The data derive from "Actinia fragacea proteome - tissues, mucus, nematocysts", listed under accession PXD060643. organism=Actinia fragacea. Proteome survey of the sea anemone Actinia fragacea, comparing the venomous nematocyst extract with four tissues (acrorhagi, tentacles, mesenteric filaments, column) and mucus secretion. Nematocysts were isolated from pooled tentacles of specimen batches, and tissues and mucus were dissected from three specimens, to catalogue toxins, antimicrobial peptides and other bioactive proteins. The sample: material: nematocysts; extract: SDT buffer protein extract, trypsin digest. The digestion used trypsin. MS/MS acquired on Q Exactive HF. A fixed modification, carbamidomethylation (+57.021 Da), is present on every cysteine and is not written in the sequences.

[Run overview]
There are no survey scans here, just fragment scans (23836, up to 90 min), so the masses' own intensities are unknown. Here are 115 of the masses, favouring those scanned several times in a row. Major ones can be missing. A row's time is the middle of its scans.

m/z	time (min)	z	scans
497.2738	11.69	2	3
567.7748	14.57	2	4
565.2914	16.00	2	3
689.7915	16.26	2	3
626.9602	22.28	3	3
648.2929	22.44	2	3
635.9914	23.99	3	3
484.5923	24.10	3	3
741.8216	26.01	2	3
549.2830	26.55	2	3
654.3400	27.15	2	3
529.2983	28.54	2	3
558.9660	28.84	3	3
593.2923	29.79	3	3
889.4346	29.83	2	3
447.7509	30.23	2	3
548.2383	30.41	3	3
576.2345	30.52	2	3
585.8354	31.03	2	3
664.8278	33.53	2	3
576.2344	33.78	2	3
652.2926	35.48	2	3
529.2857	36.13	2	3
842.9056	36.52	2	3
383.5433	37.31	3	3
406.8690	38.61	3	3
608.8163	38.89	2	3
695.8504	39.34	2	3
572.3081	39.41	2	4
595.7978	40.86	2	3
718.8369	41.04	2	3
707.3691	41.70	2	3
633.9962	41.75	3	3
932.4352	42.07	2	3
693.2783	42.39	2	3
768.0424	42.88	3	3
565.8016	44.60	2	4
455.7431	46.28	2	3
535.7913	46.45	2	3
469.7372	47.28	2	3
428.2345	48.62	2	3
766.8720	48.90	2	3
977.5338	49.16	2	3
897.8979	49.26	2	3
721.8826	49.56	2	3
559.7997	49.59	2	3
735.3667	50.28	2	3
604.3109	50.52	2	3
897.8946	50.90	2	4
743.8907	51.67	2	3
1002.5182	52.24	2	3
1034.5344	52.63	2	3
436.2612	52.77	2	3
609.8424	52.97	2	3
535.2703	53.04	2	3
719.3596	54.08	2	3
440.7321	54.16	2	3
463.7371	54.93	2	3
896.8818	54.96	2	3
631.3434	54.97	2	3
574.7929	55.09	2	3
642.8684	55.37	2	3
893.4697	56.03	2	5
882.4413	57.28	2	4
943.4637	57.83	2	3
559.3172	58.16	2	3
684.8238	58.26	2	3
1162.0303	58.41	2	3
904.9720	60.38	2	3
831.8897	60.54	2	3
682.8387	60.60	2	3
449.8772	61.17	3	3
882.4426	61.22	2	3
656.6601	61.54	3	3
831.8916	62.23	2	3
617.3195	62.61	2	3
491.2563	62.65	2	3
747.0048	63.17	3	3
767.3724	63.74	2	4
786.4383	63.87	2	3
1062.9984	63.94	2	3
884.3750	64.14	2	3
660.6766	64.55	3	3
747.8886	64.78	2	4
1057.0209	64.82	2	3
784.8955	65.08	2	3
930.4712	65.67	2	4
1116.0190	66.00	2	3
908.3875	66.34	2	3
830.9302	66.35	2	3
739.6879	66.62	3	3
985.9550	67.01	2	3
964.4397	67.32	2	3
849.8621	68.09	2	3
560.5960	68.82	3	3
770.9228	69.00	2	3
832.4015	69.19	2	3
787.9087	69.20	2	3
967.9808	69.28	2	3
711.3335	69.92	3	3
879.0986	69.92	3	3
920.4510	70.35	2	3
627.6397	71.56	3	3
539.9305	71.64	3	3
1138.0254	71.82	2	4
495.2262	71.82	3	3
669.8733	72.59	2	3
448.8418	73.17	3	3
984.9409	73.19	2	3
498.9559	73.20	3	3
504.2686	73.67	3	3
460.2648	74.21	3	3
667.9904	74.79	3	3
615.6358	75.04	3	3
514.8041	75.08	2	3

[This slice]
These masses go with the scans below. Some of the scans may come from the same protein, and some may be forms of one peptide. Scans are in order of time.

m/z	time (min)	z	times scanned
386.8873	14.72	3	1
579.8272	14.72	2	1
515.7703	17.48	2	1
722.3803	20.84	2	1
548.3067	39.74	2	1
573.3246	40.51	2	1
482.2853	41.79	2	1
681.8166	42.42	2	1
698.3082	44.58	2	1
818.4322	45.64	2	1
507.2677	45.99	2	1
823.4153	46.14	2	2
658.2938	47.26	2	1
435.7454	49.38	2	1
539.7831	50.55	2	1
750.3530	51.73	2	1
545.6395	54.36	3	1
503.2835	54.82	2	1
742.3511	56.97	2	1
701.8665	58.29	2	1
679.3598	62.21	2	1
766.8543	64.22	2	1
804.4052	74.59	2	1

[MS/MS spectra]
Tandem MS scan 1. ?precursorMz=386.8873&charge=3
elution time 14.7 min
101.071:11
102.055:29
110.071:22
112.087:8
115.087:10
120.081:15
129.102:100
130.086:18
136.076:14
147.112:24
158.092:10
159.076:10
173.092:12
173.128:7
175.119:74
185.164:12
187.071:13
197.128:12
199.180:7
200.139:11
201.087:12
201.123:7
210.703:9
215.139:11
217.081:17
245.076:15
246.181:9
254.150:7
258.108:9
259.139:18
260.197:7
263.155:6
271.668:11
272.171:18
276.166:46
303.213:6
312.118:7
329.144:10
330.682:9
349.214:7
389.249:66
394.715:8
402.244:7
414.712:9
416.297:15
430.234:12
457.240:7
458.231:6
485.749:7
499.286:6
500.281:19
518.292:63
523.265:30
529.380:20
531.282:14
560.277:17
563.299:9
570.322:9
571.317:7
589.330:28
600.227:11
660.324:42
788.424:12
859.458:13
Explained peaks: {"y1 +R": 175.119, "y2 +T": 276.166, "y3 +I": 389.249, "y4 +E": 518.292, "y5 +A": 589.330, "b4": 499.286, "b5 +A": 570.322, "y1-NH3": 158.092, "y2-NH3": 259.139, "y4-H2O": 500.281, "y5-H2O": 571.317, "internal-QEA": 329.144, "internal-KQEA": 457.240, "immonium Q": 101.071, "immonium E": 102.055, "immonium R-NH3": 112.087}
Putative IDs:
1. LKQEAAEITR, probability 98%
Apparently also in the isolation window: IGEAKEELNR, charge 3, m/z 386.88; its peaks: y3 402.244, y5 660.324, y6 788.424, y7 859.458

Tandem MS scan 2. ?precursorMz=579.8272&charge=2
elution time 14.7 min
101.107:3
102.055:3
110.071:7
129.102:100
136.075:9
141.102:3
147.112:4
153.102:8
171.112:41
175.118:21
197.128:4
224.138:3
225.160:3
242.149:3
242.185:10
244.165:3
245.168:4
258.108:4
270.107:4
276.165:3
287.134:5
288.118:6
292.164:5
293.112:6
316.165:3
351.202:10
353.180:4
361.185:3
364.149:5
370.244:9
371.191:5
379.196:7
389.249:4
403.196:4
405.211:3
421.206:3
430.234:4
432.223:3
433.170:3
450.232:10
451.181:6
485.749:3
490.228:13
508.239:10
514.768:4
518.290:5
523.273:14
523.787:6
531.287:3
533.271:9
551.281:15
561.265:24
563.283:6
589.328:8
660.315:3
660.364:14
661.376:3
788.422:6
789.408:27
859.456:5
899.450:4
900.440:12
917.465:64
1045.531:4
The same neutral mass as scan 1, in a different charge state and at about the same time. The peaks in common include scan 1's y1, y2, y3, y4 and y5.
Explained peaks: {"y1 +R": 175.118, "y2 +T": 276.165, "y3 +I": 389.249, "y4 +E": 518.290, "y5 +A": 589.328, "y6 +A": 660.364, "y7 +E": 789.408, "y8 +Q": 917.465, "b2 +LK": 242.185, "b3 +Q": 370.244, "y8-H2O": 899.450, "y8-NH3": 900.440, "y8-H2O(2+)": 450.232, "y9-NH3(2+)": 514.768, "b2-NH3": 225.160, "immonium K": 101.107, "immonium E": 102.055}
Putative IDs:
1. LKQEAAEITR, probability 99%
Apparently also in the isolation window: IGEAKEELNR, charge 2, m/z 579.81; its peaks: b2 171.112, b4 371.191, y4 531.287, y6 788.422, y7 859.456

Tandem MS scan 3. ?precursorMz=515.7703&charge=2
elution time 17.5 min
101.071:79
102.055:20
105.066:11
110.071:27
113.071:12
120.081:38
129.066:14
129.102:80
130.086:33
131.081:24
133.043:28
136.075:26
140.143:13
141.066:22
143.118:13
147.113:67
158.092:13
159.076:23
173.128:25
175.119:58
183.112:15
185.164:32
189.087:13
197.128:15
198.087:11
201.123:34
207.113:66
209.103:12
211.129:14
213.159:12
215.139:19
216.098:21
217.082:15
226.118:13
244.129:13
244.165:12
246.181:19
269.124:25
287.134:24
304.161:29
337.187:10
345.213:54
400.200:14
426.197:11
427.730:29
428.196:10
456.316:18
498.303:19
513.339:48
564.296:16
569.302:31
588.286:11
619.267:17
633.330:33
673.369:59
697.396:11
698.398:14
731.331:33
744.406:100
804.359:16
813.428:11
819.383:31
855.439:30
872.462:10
Explained peaks: {"y1 +K": 147.113, "y2 +V": 246.181, "y4 +PL": 456.316, "y5 +G": 513.339, "y6 +C": 673.369, "y6(2+)": 337.187, "y7 +A": 744.406, "y8 +Q": 872.462, "b2 +AS": 159.076, "b3 +Q": 287.134, "y1-H2O": 129.102, "y1-NH3": 130.086, "y8-NH3": 855.439, "b2-H2O": 141.066, "b3-H2O": 269.124, "a2": 131.081, "internal-CGPL": 428.196, "immonium Q": 101.071, "immonium C(cam)": 133.043}
Putative IDs:
1. ASQACGPLVK, probability 99%

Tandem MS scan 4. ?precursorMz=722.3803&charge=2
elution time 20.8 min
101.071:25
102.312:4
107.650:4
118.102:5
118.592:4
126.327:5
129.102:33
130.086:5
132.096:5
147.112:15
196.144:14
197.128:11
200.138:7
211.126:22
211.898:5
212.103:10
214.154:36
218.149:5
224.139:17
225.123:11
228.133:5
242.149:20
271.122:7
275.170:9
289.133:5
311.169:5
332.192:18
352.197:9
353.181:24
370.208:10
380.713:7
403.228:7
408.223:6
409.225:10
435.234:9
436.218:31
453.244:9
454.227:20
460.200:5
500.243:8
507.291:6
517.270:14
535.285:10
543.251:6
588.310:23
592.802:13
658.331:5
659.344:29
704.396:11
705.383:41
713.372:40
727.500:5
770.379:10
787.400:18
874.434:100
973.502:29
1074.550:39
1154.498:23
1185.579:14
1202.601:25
Explained peaks: {"y1 +K": 147.112, "y2 +A": 218.149, "y3 +G": 275.170, "y4 +G": 332.192, "y5 +A": 403.228, "y6 +N": 517.270, "y7 +A": 588.310, "y8 +A": 659.344, "y9 +Q": 787.400, "y10 +S": 874.434, "y11 +V": 973.502, "y12 +T": 1074.550, "y13 +Q": 1202.601, "b2 +QL": 242.149, "b3 +Q": 370.208, "y1-H2O": 129.102, "y1-NH3": 130.086, "y2-H2O": 200.138, "y6-NH3": 500.243, "y9-NH3": 770.379, "y13-NH3": 1185.579, "y13-H2O(2+)": 592.802, "b2-H2O": 224.139, "b2-NH3": 225.123, "b3-H2O": 352.197, "b3-NH3": 353.181, "b4-H2O": 453.244, "b4-NH3": 454.227, "a1": 101.071, "a2": 214.154, "p-H2O(2+)": 713.372}
Putative IDs:
1. QLQTVSQAANAGGAK, probability 99%

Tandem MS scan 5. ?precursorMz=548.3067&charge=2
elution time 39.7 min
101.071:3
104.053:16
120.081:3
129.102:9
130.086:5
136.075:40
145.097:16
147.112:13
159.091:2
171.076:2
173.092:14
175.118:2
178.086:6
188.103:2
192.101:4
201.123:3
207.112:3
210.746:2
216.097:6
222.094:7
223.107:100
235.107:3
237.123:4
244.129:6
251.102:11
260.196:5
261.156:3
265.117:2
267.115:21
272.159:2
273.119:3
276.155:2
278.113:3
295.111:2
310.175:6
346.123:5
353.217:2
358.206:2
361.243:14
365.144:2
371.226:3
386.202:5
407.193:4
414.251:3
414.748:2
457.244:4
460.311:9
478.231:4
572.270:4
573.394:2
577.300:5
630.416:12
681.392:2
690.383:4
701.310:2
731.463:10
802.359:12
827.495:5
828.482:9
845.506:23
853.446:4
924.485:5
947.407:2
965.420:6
Explained peaks: no ion series assigned
Putative IDs: not identified
A peptide near this m/z would explain some peaks: MYTEDFYK, charge 2, m/z 548.74; its peaks: y1 147.112, b2 295.111, y2 310.175, y3 457.244, y4 572.270, y5 701.310, y6 802.359, y7 965.420

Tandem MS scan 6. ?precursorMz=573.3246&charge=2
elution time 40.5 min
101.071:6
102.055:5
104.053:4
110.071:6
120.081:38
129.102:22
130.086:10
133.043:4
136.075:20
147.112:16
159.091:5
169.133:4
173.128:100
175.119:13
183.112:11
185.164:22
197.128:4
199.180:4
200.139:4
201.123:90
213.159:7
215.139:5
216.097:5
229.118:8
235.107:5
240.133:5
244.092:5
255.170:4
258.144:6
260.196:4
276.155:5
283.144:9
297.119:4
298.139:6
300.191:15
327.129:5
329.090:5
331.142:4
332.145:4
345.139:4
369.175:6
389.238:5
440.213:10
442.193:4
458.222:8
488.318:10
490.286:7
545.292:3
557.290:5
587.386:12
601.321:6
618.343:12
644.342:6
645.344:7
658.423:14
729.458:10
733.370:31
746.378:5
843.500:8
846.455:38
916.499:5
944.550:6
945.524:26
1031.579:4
Explained peaks: {"y1 +K": 147.112, "y2 +E": 276.155, "y3 +I": 389.238, "y4 +T": 490.286, "y5 +Q": 618.343, "y6 +D": 733.370, "y7 +I": 846.455, "y8 +V": 945.524, "b2 +SL": 201.123, "b3 +V": 300.191, "y1-H2O": 129.102, "y1-NH3": 130.086, "y2-H2O": 258.144, "y5-NH3": 601.321, "b2-H2O": 183.112, "a2": 173.128, "internal-LV-CO": 185.164, "internal-TI-H2O": 197.128, "internal-LV": 213.159, "internal-TI": 215.139, "internal-DQ-CO": 216.097, "internal-ID": 229.118, "internal-DQ": 244.092, "internal-DQT-H2O": 327.129, "internal-DQT": 345.139, "internal-IDQT": 458.222, "immonium Q": 101.071, "immonium E": 102.055}
Putative IDs:
1. SLVIDQTIEK, probability 99%
Apparently also in the isolation window: LSTNAAVTVLR, charge 2, m/z 572.84; its peaks: y1 175.119, y4 488.318, y5 587.386, y6 658.423, y7 729.458, y8 843.500, y9 944.550, y10 1031.579

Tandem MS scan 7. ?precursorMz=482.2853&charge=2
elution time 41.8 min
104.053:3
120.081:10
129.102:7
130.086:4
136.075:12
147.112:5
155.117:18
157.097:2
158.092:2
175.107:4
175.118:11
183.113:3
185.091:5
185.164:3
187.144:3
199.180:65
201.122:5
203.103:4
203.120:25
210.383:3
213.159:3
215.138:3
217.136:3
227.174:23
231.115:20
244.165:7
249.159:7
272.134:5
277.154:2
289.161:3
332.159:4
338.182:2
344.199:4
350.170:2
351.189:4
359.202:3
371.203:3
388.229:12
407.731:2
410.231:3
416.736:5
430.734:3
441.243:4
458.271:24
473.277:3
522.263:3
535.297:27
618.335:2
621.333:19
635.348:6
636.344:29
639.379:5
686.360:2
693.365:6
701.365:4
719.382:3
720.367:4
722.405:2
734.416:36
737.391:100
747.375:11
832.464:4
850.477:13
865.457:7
Explained peaks: {"y1 +R": 175.118, "y2 +N": 289.161, "y3 +V": 388.229, "y4 +F": 535.297, "y5 +T": 636.344, "y6 +T": 737.391, "y7 +L": 850.477, "b2 +LL": 227.174, "y1-NH3": 158.092, "y2-NH3": 272.134, "y3-NH3": 371.203, "y5-H2O": 618.335, "y6-H2O": 719.382, "y6-NH3": 720.367, "y7-H2O": 832.464, "y7-H2O(2+)": 416.736, "a2": 199.180, "p-H2O(2+)": 473.277, "internal-TT-CO": 175.107, "internal-TT-H2O": 185.091, "internal-LT-CO": 187.144, "internal-TT": 203.103, "internal-LT": 215.138, "internal-TTF-H2O": 332.159, "internal-TTF": 350.170, "immonium F": 120.081}
Putative IDs:
1. LLTTFVNR, probability 99%

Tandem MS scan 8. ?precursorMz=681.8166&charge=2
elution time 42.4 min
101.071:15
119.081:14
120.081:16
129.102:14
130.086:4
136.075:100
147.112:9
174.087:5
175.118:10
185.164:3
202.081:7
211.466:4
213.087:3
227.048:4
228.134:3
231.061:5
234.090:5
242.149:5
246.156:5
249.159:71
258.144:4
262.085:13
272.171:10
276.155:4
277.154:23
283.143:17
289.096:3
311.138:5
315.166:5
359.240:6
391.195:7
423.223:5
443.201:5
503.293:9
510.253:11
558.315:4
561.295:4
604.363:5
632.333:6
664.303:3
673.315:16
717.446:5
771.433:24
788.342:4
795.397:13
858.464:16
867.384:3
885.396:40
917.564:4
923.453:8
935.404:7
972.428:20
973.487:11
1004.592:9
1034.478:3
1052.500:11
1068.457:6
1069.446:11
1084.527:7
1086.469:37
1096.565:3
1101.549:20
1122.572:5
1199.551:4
Explained peaks: {"y1 +K": 147.112, "y2 +E": 276.155, "y3 +F": 423.223, "y4 +S": 510.253, "y5 +Y": 673.315, "y6 +D": 788.342, "y7 +P": 885.396, "y7(2+)": 443.201, "y8 +S": 972.428, "y9 +N": 1086.469, "y10 +L": 1199.551, "b2 +YL": 277.154, "b3 +N": 391.195, "y1-H2O": 129.102, "y1-NH3": 130.086, "y2-H2O": 258.144, "y7-H2O": 867.384, "y9-H2O": 1068.457, "a2": 249.159, "internal-NS-CO": 174.087, "internal-NS": 202.081, "internal-PD": 213.087, "internal-LN": 228.134, "internal-LNS": 315.166, "immonium F": 120.081, "immonium Y": 136.075}
Putative IDs:
1. YLNSPDYSFEK, probability 99%

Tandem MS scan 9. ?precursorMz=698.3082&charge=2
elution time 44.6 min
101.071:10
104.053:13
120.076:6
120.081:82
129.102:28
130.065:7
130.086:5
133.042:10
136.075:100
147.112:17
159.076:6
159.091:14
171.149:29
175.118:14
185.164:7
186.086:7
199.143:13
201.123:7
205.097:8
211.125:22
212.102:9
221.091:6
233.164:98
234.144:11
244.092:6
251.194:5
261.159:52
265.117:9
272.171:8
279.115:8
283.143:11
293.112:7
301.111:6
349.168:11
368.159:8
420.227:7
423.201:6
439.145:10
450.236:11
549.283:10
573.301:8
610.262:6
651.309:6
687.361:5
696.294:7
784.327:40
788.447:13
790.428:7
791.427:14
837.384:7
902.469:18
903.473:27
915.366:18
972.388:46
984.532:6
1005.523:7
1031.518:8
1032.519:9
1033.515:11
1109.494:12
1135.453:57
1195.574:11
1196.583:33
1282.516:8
Explained peaks: {"y1 +K": 147.112, "y4 +TAM": 450.236, "y5 +C": 610.262, "y7 +SS": 784.327, "y8 +M": 915.366, "y9 +G": 972.388, "y10 +Y": 1135.453, "y11 +F": 1282.516, "b2 +IF": 261.159, "y1-H2O": 129.102, "y1-NH3": 130.086, "a2": 233.164, "internal-YG": 221.091, "internal-FYG": 368.159, "immonium M": 104.053, "immonium F": 120.081, "immonium C(cam)": 133.042, "immonium Y": 136.075}
Putative IDs:
1. IFYGMSSCTAMK, probability 99%

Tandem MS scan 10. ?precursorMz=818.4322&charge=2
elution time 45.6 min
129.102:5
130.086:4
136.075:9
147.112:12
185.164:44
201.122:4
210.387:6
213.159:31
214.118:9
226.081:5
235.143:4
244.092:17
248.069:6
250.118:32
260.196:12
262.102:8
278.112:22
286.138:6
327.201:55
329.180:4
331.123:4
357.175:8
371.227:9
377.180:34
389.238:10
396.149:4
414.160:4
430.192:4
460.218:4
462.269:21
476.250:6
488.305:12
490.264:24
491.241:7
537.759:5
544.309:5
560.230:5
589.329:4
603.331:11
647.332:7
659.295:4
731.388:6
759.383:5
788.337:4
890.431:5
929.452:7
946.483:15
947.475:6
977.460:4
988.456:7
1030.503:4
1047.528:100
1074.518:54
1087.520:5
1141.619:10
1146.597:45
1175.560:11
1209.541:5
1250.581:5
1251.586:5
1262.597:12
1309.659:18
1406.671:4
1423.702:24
Explained peaks: no ion series assigned
Putative IDs: no reliable match

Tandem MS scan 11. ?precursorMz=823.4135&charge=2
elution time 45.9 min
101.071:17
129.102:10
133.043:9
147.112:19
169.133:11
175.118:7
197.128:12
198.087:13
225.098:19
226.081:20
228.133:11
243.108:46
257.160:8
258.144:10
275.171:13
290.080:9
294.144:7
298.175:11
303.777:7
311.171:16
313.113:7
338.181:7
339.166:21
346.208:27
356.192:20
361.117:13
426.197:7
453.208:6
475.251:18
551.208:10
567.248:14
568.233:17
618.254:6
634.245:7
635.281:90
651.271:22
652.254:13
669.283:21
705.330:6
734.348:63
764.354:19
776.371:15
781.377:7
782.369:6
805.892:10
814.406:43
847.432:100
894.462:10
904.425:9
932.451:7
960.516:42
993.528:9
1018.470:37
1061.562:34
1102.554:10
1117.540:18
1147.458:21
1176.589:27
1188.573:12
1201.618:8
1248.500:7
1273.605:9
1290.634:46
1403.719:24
Explained peaks: {"y1 +K": 147.112, "y2 +Q": 275.171, "y3 +A": 346.208, "y4 +E": 475.251, "y5 +C": 635.281, "y6 +V": 734.348, "y7 +L": 847.432, "y8 +I": 960.516, "y9 +T": 1061.562, "y10 +D": 1176.589, "y11 +N": 1290.634, "y12 +L": 1403.719, "b2 +QN": 243.108, "b3 +L": 356.192, "y1-H2O": 129.102, "y2-H2O": 257.160, "y2-NH3": 258.144, "y5-NH3": 618.254, "y11-NH3": 1273.605, "b2-H2O": 225.098, "b2-NH3": 226.081, "b3-H2O": 338.181, "b3-NH3": 339.166, "b4-NH3": 453.208, "b5-H2O": 567.248, "b5-NH3": 568.233, "b6-NH3": 669.283, "b7-H2O": 781.377, "b7-NH3": 782.369, "b8-H2O": 894.462, "b9-H2O": 993.528, "a1": 101.071, "p-H2O(2+)": 814.406, "internal-NL": 228.133, "internal-CE": 290.080, "internal-CEA": 361.117, "immonium C(cam)": 133.043}
Putative IDs:
1. QNLNDTILVCEAQK, probability 99%
Apparently also in the isolation window: IGCEAVNQAACDLAR, charge 2, m/z 824.38; its peaks: y1 175.118, y6 705.330, y7 776.371, y8 904.425, y9 1018.470, y10 1117.540, y11 1188.573

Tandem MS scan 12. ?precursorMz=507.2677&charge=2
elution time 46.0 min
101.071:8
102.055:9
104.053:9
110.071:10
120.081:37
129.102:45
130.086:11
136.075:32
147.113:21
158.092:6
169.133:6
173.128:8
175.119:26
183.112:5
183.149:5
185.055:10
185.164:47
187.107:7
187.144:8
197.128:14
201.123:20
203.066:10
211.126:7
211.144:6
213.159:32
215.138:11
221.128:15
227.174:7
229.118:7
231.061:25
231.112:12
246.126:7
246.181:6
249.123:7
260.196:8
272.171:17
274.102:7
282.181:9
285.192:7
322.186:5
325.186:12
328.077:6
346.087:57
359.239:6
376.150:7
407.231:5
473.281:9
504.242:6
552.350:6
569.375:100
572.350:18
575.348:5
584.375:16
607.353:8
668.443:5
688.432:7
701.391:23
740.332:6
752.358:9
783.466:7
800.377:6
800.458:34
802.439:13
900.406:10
Explained peaks: {"y1 +R": 175.119, "y3 +AI": 359.239, "y5 +PL": 569.375, "y5(2+)": 285.192, "y6 +V": 668.443, "y7 +D": 783.466, "b2 +DD": 231.061, "b3 +D": 346.087, "y1-NH3": 158.092, "y5-NH3": 552.350, "b3-H2O": 328.077, "a2": 203.066, "internal-PLA": 282.181}
Putative IDs:
1. DDDVPLAIR, probability 99%

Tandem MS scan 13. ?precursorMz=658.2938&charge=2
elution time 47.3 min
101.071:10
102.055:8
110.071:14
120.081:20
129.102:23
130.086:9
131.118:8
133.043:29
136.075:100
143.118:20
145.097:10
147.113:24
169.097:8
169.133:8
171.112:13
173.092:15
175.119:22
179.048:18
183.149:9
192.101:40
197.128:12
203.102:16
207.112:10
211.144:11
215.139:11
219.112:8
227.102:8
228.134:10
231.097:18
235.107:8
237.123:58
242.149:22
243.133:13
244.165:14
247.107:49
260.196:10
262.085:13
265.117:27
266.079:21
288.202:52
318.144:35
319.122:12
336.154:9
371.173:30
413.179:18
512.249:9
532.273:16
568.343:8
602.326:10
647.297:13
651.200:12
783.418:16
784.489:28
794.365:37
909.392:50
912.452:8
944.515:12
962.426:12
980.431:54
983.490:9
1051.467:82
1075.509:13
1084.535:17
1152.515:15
Explained peaks: {"y1 +R": 175.119, "y2 +L": 288.202, "y4 +ED": 532.273, "y5 +D": 647.297, "y6 +F": 794.365, "y7 +D": 909.392, "y8 +A": 980.431, "y9 +A": 1051.467, "y10 +T": 1152.515, "b2 +YT": 265.117, "b3 +A": 336.154, "y8-H2O": 962.426, "b2-H2O": 247.107, "b3-H2O": 318.144, "a2": 237.123, "internal-TA-CO": 145.097, "internal-TA": 173.092, "immonium E": 102.055, "immonium F": 120.081, "immonium Y": 136.075}
Putative IDs:
1. YTAADFDEDLR, probability 99%

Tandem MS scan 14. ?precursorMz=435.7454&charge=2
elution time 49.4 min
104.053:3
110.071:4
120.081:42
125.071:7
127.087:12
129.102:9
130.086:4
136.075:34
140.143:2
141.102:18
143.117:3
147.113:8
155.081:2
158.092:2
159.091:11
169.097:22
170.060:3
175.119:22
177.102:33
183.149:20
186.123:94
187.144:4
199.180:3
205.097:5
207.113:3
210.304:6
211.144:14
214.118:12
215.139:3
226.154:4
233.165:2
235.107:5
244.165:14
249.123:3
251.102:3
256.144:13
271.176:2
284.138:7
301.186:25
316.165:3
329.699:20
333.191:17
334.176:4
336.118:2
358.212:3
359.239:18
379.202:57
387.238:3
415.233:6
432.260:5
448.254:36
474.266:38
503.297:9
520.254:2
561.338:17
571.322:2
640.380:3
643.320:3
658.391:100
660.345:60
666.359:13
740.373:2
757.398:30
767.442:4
Explained peaks: {"y1 +R": 175.119, "y3 +AL": 359.239, "y4 +D": 474.266, "y5 +W": 660.345, "y6 +P": 757.398, "y6(2+)": 379.202, "b2 +IP": 211.144, "y1-NH3": 158.092, "y2-NH3": 271.176, "y5-NH3": 643.320, "y6-NH3": 740.373, "a2": 183.149, "immonium W": 159.091}
Putative IDs:
1. IPWDALR, probability 99%

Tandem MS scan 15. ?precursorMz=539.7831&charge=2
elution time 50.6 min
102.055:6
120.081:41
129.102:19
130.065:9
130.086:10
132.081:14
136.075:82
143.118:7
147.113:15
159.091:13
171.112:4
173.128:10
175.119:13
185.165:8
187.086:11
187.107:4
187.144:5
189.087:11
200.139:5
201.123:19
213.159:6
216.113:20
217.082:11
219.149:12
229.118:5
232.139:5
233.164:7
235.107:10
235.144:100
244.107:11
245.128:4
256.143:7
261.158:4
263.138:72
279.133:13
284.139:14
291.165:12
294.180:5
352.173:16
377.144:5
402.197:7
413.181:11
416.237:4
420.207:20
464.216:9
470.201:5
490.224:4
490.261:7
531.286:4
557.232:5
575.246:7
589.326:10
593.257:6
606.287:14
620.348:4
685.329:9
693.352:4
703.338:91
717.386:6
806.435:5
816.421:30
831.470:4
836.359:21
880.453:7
Explained peaks: {"y1 +K": 147.113, "y3 +GS": 291.165, "y4 +E": 420.207, "y5 +W": 606.287, "y6 +P": 703.338, "y6(2+)": 352.173, "y7 +I": 816.421, "b2 +YV": 263.138, "y1-H2O": 129.102, "y1-NH3": 130.086, "y4-H2O": 402.197, "y6-H2O": 685.329, "b2-H2O": 245.128, "a2": 235.144, "internal-VI-CO": 185.165, "internal-VI": 213.159, "internal-PW-CO": 256.143, "internal-PW": 284.139, "internal-PWE": 413.181, "internal-PWEG": 470.201, "internal-PWEGS": 557.232, "immonium E": 102.055, "immonium Y": 136.075, "immonium W": 159.091}
Putative IDs:
1. YVIPWEGSK, probability 99%

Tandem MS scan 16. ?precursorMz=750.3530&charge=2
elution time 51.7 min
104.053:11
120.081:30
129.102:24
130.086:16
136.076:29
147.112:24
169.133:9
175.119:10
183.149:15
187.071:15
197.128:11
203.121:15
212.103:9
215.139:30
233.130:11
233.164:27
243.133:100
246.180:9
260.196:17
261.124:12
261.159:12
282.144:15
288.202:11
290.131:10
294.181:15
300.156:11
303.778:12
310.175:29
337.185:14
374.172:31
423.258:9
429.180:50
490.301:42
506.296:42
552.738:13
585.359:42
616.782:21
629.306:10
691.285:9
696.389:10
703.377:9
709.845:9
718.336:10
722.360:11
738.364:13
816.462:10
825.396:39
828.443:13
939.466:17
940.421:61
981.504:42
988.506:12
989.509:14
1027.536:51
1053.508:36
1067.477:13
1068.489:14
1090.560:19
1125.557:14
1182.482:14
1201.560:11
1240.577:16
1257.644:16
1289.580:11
Explained peaks: {"y1 +K": 147.112, "y2 +Y": 310.175, "y3 +L": 423.258, "y6 +GEE": 738.364, "y7 +S": 825.396, "y8 +D": 940.421, "y9 +L": 1053.508, "b2 +EG": 187.071, "b3 +L": 300.156, "y1-H2O": 129.102, "y1-NH3": 130.086, "b3-H2O": 282.144, "b4-H2O": 429.180, "b12-CH4SO": 1289.580, "immonium M": 104.053, "immonium Y": 136.076}
Putative IDs:
1. EGLM(+15.99)LDSGEELYK, probability 99%
Apparently also in the isolation window: LEMVAQDQPIDLK, charge 2, m/z 750.39; its peaks: b2 243.133, y2 260.196, b3 374.172, y5 585.359, y7 828.443, y9 1027.536, b10 1125.557, b11 1240.577, y11 1257.644

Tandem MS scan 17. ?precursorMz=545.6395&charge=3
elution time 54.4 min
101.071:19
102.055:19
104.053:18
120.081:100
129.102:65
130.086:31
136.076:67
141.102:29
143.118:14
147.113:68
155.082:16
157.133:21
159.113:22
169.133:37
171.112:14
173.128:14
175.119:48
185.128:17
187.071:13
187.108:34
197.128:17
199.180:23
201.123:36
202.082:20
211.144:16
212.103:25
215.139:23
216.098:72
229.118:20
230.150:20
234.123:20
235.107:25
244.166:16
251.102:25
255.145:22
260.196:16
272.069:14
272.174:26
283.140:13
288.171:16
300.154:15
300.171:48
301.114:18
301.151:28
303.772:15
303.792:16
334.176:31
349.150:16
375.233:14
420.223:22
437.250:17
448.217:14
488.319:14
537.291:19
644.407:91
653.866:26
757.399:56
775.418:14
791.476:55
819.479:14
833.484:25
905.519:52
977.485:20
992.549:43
Explained peaks: {"y1 +R": 175.119, "y6": 757.399, "y11(2+)": 653.866, "b2 +TN": 216.098}
Putative IDs:
1. TNLPPNKIPWDALR, probability 90%

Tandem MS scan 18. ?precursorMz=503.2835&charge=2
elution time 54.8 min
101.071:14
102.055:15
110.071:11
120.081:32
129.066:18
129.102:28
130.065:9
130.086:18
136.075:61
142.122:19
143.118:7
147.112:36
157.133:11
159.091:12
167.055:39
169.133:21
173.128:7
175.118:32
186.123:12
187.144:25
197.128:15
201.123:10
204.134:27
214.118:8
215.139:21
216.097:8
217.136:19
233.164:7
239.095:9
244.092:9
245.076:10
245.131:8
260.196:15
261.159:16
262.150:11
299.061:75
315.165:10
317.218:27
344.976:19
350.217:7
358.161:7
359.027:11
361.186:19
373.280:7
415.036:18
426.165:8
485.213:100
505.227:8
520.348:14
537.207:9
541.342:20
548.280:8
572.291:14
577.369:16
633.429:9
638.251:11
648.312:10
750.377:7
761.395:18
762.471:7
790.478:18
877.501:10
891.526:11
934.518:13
Explained peaks: {"y1 +K": 147.112, "y2 +I": 260.196, "y3 +L": 373.280, "y4 +F": 520.348, "y5 +I": 633.429, "y5(2+)": 317.218, "y6 +E": 762.471, "y7 +D": 877.501, "y8 +G": 934.518, "b2 +AG": 129.066, "b3 +D": 244.092, "y1-H2O": 129.102, "y1-NH3": 130.086, "a2": 101.071, "a3": 216.097, "internal-DEI": 358.161, "internal-DEIF": 505.227, "immonium E": 102.055, "immonium F": 120.081}
Putative IDs:
1. AGDEIFLIK, probability 99%

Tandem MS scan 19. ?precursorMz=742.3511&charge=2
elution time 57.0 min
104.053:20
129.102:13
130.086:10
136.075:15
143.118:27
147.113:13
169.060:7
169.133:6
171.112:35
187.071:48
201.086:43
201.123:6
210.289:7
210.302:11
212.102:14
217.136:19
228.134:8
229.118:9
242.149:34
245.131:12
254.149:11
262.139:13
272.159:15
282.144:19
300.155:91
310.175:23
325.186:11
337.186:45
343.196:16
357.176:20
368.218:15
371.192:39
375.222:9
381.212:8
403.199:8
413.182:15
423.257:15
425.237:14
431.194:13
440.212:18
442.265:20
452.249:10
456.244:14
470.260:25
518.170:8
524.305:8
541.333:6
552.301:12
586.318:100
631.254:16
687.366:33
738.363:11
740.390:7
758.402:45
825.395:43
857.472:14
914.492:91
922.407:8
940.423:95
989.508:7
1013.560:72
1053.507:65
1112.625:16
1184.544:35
Compared with scan 16, the neutral mass is about 16.00 Da lighter. Shared peaks include that scan's b3, y1, y2, y3, y6, y7, y8 and y9.
Explained peaks: {"y1 +K": 147.113, "y2 +Y": 310.175, "y3 +L": 423.257, "y4 +E": 552.301, "y6 +GE": 738.363, "y7 +S": 825.395, "y8 +D": 940.423, "y9 +L": 1053.507, "y10 +M": 1184.544, "b2 +EG": 187.071, "b3 +L": 300.155, "b4 +M": 431.194, "y1-H2O": 129.102, "y1-NH3": 130.086, "y8-H2O": 922.407, "b2-H2O": 169.060, "b3-H2O": 282.144, "b4-H2O": 413.182, "a3": 272.159, "a4": 403.199, "immonium M": 104.053, "immonium Y": 136.075}
Putative IDs:
1. EGLMLDSGEELYK, probability 99%
Apparently also in the isolation window: GIAEVVGVATPNIDK, charge 2, m/z 741.91; its peaks: b2 171.112, b3 242.149, y2 262.139, b4 371.192, y3 375.222, b5 470.260, y5 586.318, y6 687.366, y7 758.402, y8 857.472, y9 914.492, y10 1013.560, y11 1112.625

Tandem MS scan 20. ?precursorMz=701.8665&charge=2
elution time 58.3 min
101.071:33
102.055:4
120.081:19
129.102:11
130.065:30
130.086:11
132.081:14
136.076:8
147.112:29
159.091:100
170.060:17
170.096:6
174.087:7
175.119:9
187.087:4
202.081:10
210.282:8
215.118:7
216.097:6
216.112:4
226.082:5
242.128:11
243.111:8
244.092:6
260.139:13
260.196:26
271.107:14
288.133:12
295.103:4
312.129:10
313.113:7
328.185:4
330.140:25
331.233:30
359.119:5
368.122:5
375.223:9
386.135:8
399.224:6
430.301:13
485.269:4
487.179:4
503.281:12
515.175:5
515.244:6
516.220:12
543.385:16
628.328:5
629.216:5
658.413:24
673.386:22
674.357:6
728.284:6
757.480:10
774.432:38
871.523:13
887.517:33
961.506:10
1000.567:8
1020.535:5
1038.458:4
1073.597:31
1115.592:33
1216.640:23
Explained peaks: {"y1 +K": 147.112, "y2 +L": 260.196, "y3 +A": 331.233, "y4 +V": 430.301, "y5 +L": 543.385, "y6 +D": 658.413, "y7 +V": 757.480, "y8 +N": 871.523, "y9 +E": 1000.567, "y10 +D": 1115.592, "y11 +T": 1216.640, "b2 +WT": 288.133, "y1-H2O": 129.102, "y1-NH3": 130.086, "b5-NH3": 629.216, "b6-NH3": 728.284, "a2": 260.139, "internal-EN-CO": 216.097, "internal-EN-H2O": 226.082, "internal-EN": 244.092, "internal-VDL": 328.185, "internal-DEN": 359.119, "internal-DLVA": 399.224, "immonium E": 102.055, "immonium W": 159.091}
Putative IDs:
1. WTDENVDLVALK, probability 99%

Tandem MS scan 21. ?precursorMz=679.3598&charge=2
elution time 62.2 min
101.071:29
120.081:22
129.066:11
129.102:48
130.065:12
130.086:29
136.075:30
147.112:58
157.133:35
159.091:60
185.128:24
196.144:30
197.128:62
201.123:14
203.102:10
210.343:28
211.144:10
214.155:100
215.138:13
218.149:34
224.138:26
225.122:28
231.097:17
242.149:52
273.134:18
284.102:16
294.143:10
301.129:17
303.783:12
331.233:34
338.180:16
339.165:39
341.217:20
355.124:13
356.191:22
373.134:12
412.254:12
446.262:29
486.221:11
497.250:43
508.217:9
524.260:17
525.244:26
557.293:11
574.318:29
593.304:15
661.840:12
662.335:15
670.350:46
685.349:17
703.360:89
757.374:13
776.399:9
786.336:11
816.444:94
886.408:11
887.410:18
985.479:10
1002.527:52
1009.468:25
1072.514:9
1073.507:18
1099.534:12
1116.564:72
Explained peaks: {"y1 +K": 147.112, "y2 +A": 218.149, "y3 +L": 331.233, "y4 +D": 446.262, "y5 +Q": 574.318, "y6 +E": 703.360, "y7 +L": 816.444, "y8 +W": 1002.527, "y9 +N": 1116.564, "b2 +QL": 242.149, "b3 +N": 356.191, "y1-H2O": 129.102, "y1-NH3": 130.086, "y2-NH3": 201.123, "y5-NH3": 557.293, "y6-H2O": 685.349, "y9-NH3": 1099.534, "b2-H2O": 224.138, "b2-NH3": 225.122, "b3-H2O": 338.180, "b3-NH3": 339.165, "b4-H2O": 524.260, "b4-NH3": 525.244, "b8-H2O": 1009.468, "a1": 101.071, "a2": 214.155, "p-H2O(2+)": 670.350, "internal-LA-CO": 157.133, "internal-LA": 185.128, "internal-NW-CO": 273.134, "internal-NW": 301.129, "internal-EQD-H2O": 355.124, "internal-EQD": 373.134, "internal-LEQD": 486.221, "immonium W": 159.091}
Putative IDs:
1. QLNWLEQDLAK, probability 99%

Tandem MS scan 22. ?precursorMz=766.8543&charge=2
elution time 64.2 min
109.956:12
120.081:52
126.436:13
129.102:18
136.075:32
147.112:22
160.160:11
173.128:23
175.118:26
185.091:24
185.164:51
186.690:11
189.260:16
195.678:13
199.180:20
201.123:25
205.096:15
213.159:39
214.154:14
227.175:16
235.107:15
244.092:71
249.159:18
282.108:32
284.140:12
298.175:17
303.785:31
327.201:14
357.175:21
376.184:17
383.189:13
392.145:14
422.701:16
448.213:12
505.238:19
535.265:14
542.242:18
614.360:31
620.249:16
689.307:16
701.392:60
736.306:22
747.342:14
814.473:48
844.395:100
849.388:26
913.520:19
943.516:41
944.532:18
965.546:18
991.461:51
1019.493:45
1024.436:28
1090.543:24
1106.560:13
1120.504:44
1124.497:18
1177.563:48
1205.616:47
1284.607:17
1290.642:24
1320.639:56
Explained peaks: {"y1 +R": 175.118, "y4 +LCS": 535.265, "y6 +PD": 747.342, "y7 +P": 844.395, "y7(2+)": 422.701, "y8 +F": 991.461, "y9 +E": 1120.504, "b5": 542.242, "b6 +F": 689.307, "b3-H2O": 282.108, "a2": 185.091, "internal-PSI": 298.175, "immonium F": 120.081}
Putative IDs:
1. DPSIEFPPDLCSR, probability 99%
Apparently also in the isolation window: DQLSAGIICAGWDK, charge 2, m/z 767.37; its peaks: y1 147.112, b2 244.092, b3 357.175, y4 505.238, y6 736.306, y7 849.388, y9 1019.493, y11 1177.563, y12 1290.642

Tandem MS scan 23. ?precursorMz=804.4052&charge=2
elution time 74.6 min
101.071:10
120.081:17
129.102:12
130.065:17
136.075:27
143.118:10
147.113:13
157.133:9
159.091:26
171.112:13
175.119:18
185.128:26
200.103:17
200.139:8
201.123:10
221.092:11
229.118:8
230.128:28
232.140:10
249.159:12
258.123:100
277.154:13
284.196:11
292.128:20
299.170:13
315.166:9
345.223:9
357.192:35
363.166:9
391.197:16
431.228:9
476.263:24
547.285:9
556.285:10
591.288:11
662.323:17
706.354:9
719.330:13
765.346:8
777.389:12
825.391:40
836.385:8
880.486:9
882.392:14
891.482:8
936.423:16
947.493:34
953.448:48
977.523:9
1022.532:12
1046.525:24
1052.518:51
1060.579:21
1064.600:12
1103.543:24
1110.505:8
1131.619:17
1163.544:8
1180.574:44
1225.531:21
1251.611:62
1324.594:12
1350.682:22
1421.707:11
Explained peaks: {"y1 +R": 175.119, "y2 +G": 232.140, "y3 +L": 345.223, "y4 +M": 476.263, "y5 +D": 591.288, "y6 +A": 662.323, "y7 +Y": 825.391, "y8 +Q": 953.448, "y9 +V": 1052.518, "y10 +Q": 1180.574, "y11 +A": 1251.611, "y12 +V": 1350.682, "y13 +A": 1421.707, "b2 +WA": 258.123, "b3 +V": 357.192, "b5 +AQ": 556.285, "y8-NH3": 936.423, "y10-NH3": 1163.544, "a2": 230.128, "internal-AV-CO": 143.118, "internal-AV": 171.112, "internal-AQ": 200.103, "internal-QY": 292.128, "internal-VAQ": 299.170, "internal-QYA": 363.166, "internal-VQY": 391.197, "immonium Q": 101.071, "immonium Y": 136.075, "immonium W": 159.091}
Putative IDs:
1. WAVAQVQYADMLGR, probability 99%

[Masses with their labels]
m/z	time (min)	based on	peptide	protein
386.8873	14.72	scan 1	LKQEAAEITR	Dynein heavy chain, cytoplasmic (A0A6P8I8B9)
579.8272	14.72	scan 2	LKQEAAEITR	Dynein heavy chain, cytoplasmic (A0A6P8I8B9)
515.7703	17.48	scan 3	ASQACGPLVK	Dynein heavy chain, cytoplasmic (A0A6P8I8B9)
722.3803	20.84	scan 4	QLQTVSQAANAGGAK	Dynein heavy chain, cytoplasmic (A0A6P8I8B9)
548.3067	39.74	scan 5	unknown	-
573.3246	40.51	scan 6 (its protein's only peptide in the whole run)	SLVIDQTIEK	Protein numb homolog (A0A6P8HDJ3) (rests on one peptide)
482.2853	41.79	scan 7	LLTTFVNR	Dynein heavy chain, cytoplasmic (A0A6P8I8B9)
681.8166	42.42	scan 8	YLNSPDYSFEK	Dynein heavy chain, cytoplasmic (A0A6P8I8B9)
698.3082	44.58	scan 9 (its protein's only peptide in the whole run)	IFYGMSSCTAMK	GMP reductase (A0A6P8ITJ0) (rests on one peptide)
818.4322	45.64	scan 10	unknown	-
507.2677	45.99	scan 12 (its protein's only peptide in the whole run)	DDDVPLAIR	Bifunctional 3'-phosphoadenosine 5'-phosphosulfate synthase-like (A0A6P8IJ58) (rests on one peptide)
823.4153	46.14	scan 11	QNLNDTILVCEAQK	Dynein heavy chain, cytoplasmic (A0A6P8I8B9)
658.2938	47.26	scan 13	YTAADFDEDLR	Dynein heavy chain, cytoplasmic (A0A6P8I8B9)
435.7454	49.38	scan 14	IPWDALR	Dynein heavy chain, cytoplasmic (A0A6P8I8B9)
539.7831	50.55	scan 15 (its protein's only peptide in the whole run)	YVIPWEGSK	N-acetylphosphatidylethanolamine-hydrolyzing phospholipase D (A0A6P8IVS9) (rests on one peptide)
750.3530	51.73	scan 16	EGLM(+15.99)LDSGEELYK	Dynein heavy chain, cytoplasmic (A0A6P8I8B9)
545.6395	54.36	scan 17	TNLPPNKIPWDALR	Dynein heavy chain, cytoplasmic (A0A6P8I8B9)
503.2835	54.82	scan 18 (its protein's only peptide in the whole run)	AGDEIFLIK	SH3 domain-containing protein 19-like (A0A6P8HR69) (rests on one peptide)
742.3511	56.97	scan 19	EGLMLDSGEELYK	Dynein heavy chain, cytoplasmic (A0A6P8I8B9)
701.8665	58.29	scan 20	WTDENVDLVALK	Dynein heavy chain, cytoplasmic (A0A6P8I8B9)
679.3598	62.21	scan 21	QLNWLEQDLAK	Purple acid phosphatase (A0A6P8J307)
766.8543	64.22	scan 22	DPSIEFPPDLCSR	Dynein heavy chain, cytoplasmic (A0A6P8I8B9)
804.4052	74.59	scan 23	WAVAQVQYADMLGR	Dynein heavy chain, cytoplasmic (A0A6P8I8B9)

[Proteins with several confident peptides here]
- Scans 1, 2, 3, 4, 7, 8, 11, 13, 14, 16, 17, 19, 20, 22 and 23: 13 peptides of Dynein heavy chain, cytoplasmic (LOC116299720, A0A6P8I8B9, Actinia tenebrosa). These scans cover residues 2839-2850, 2961-2971, 3034-3046, 3365-3375, 3379-3402, 3677-3689, 3767-3776, 4225-4238, 4258-4265, 4441-4454 and 4500-4514 of its 4667 residues.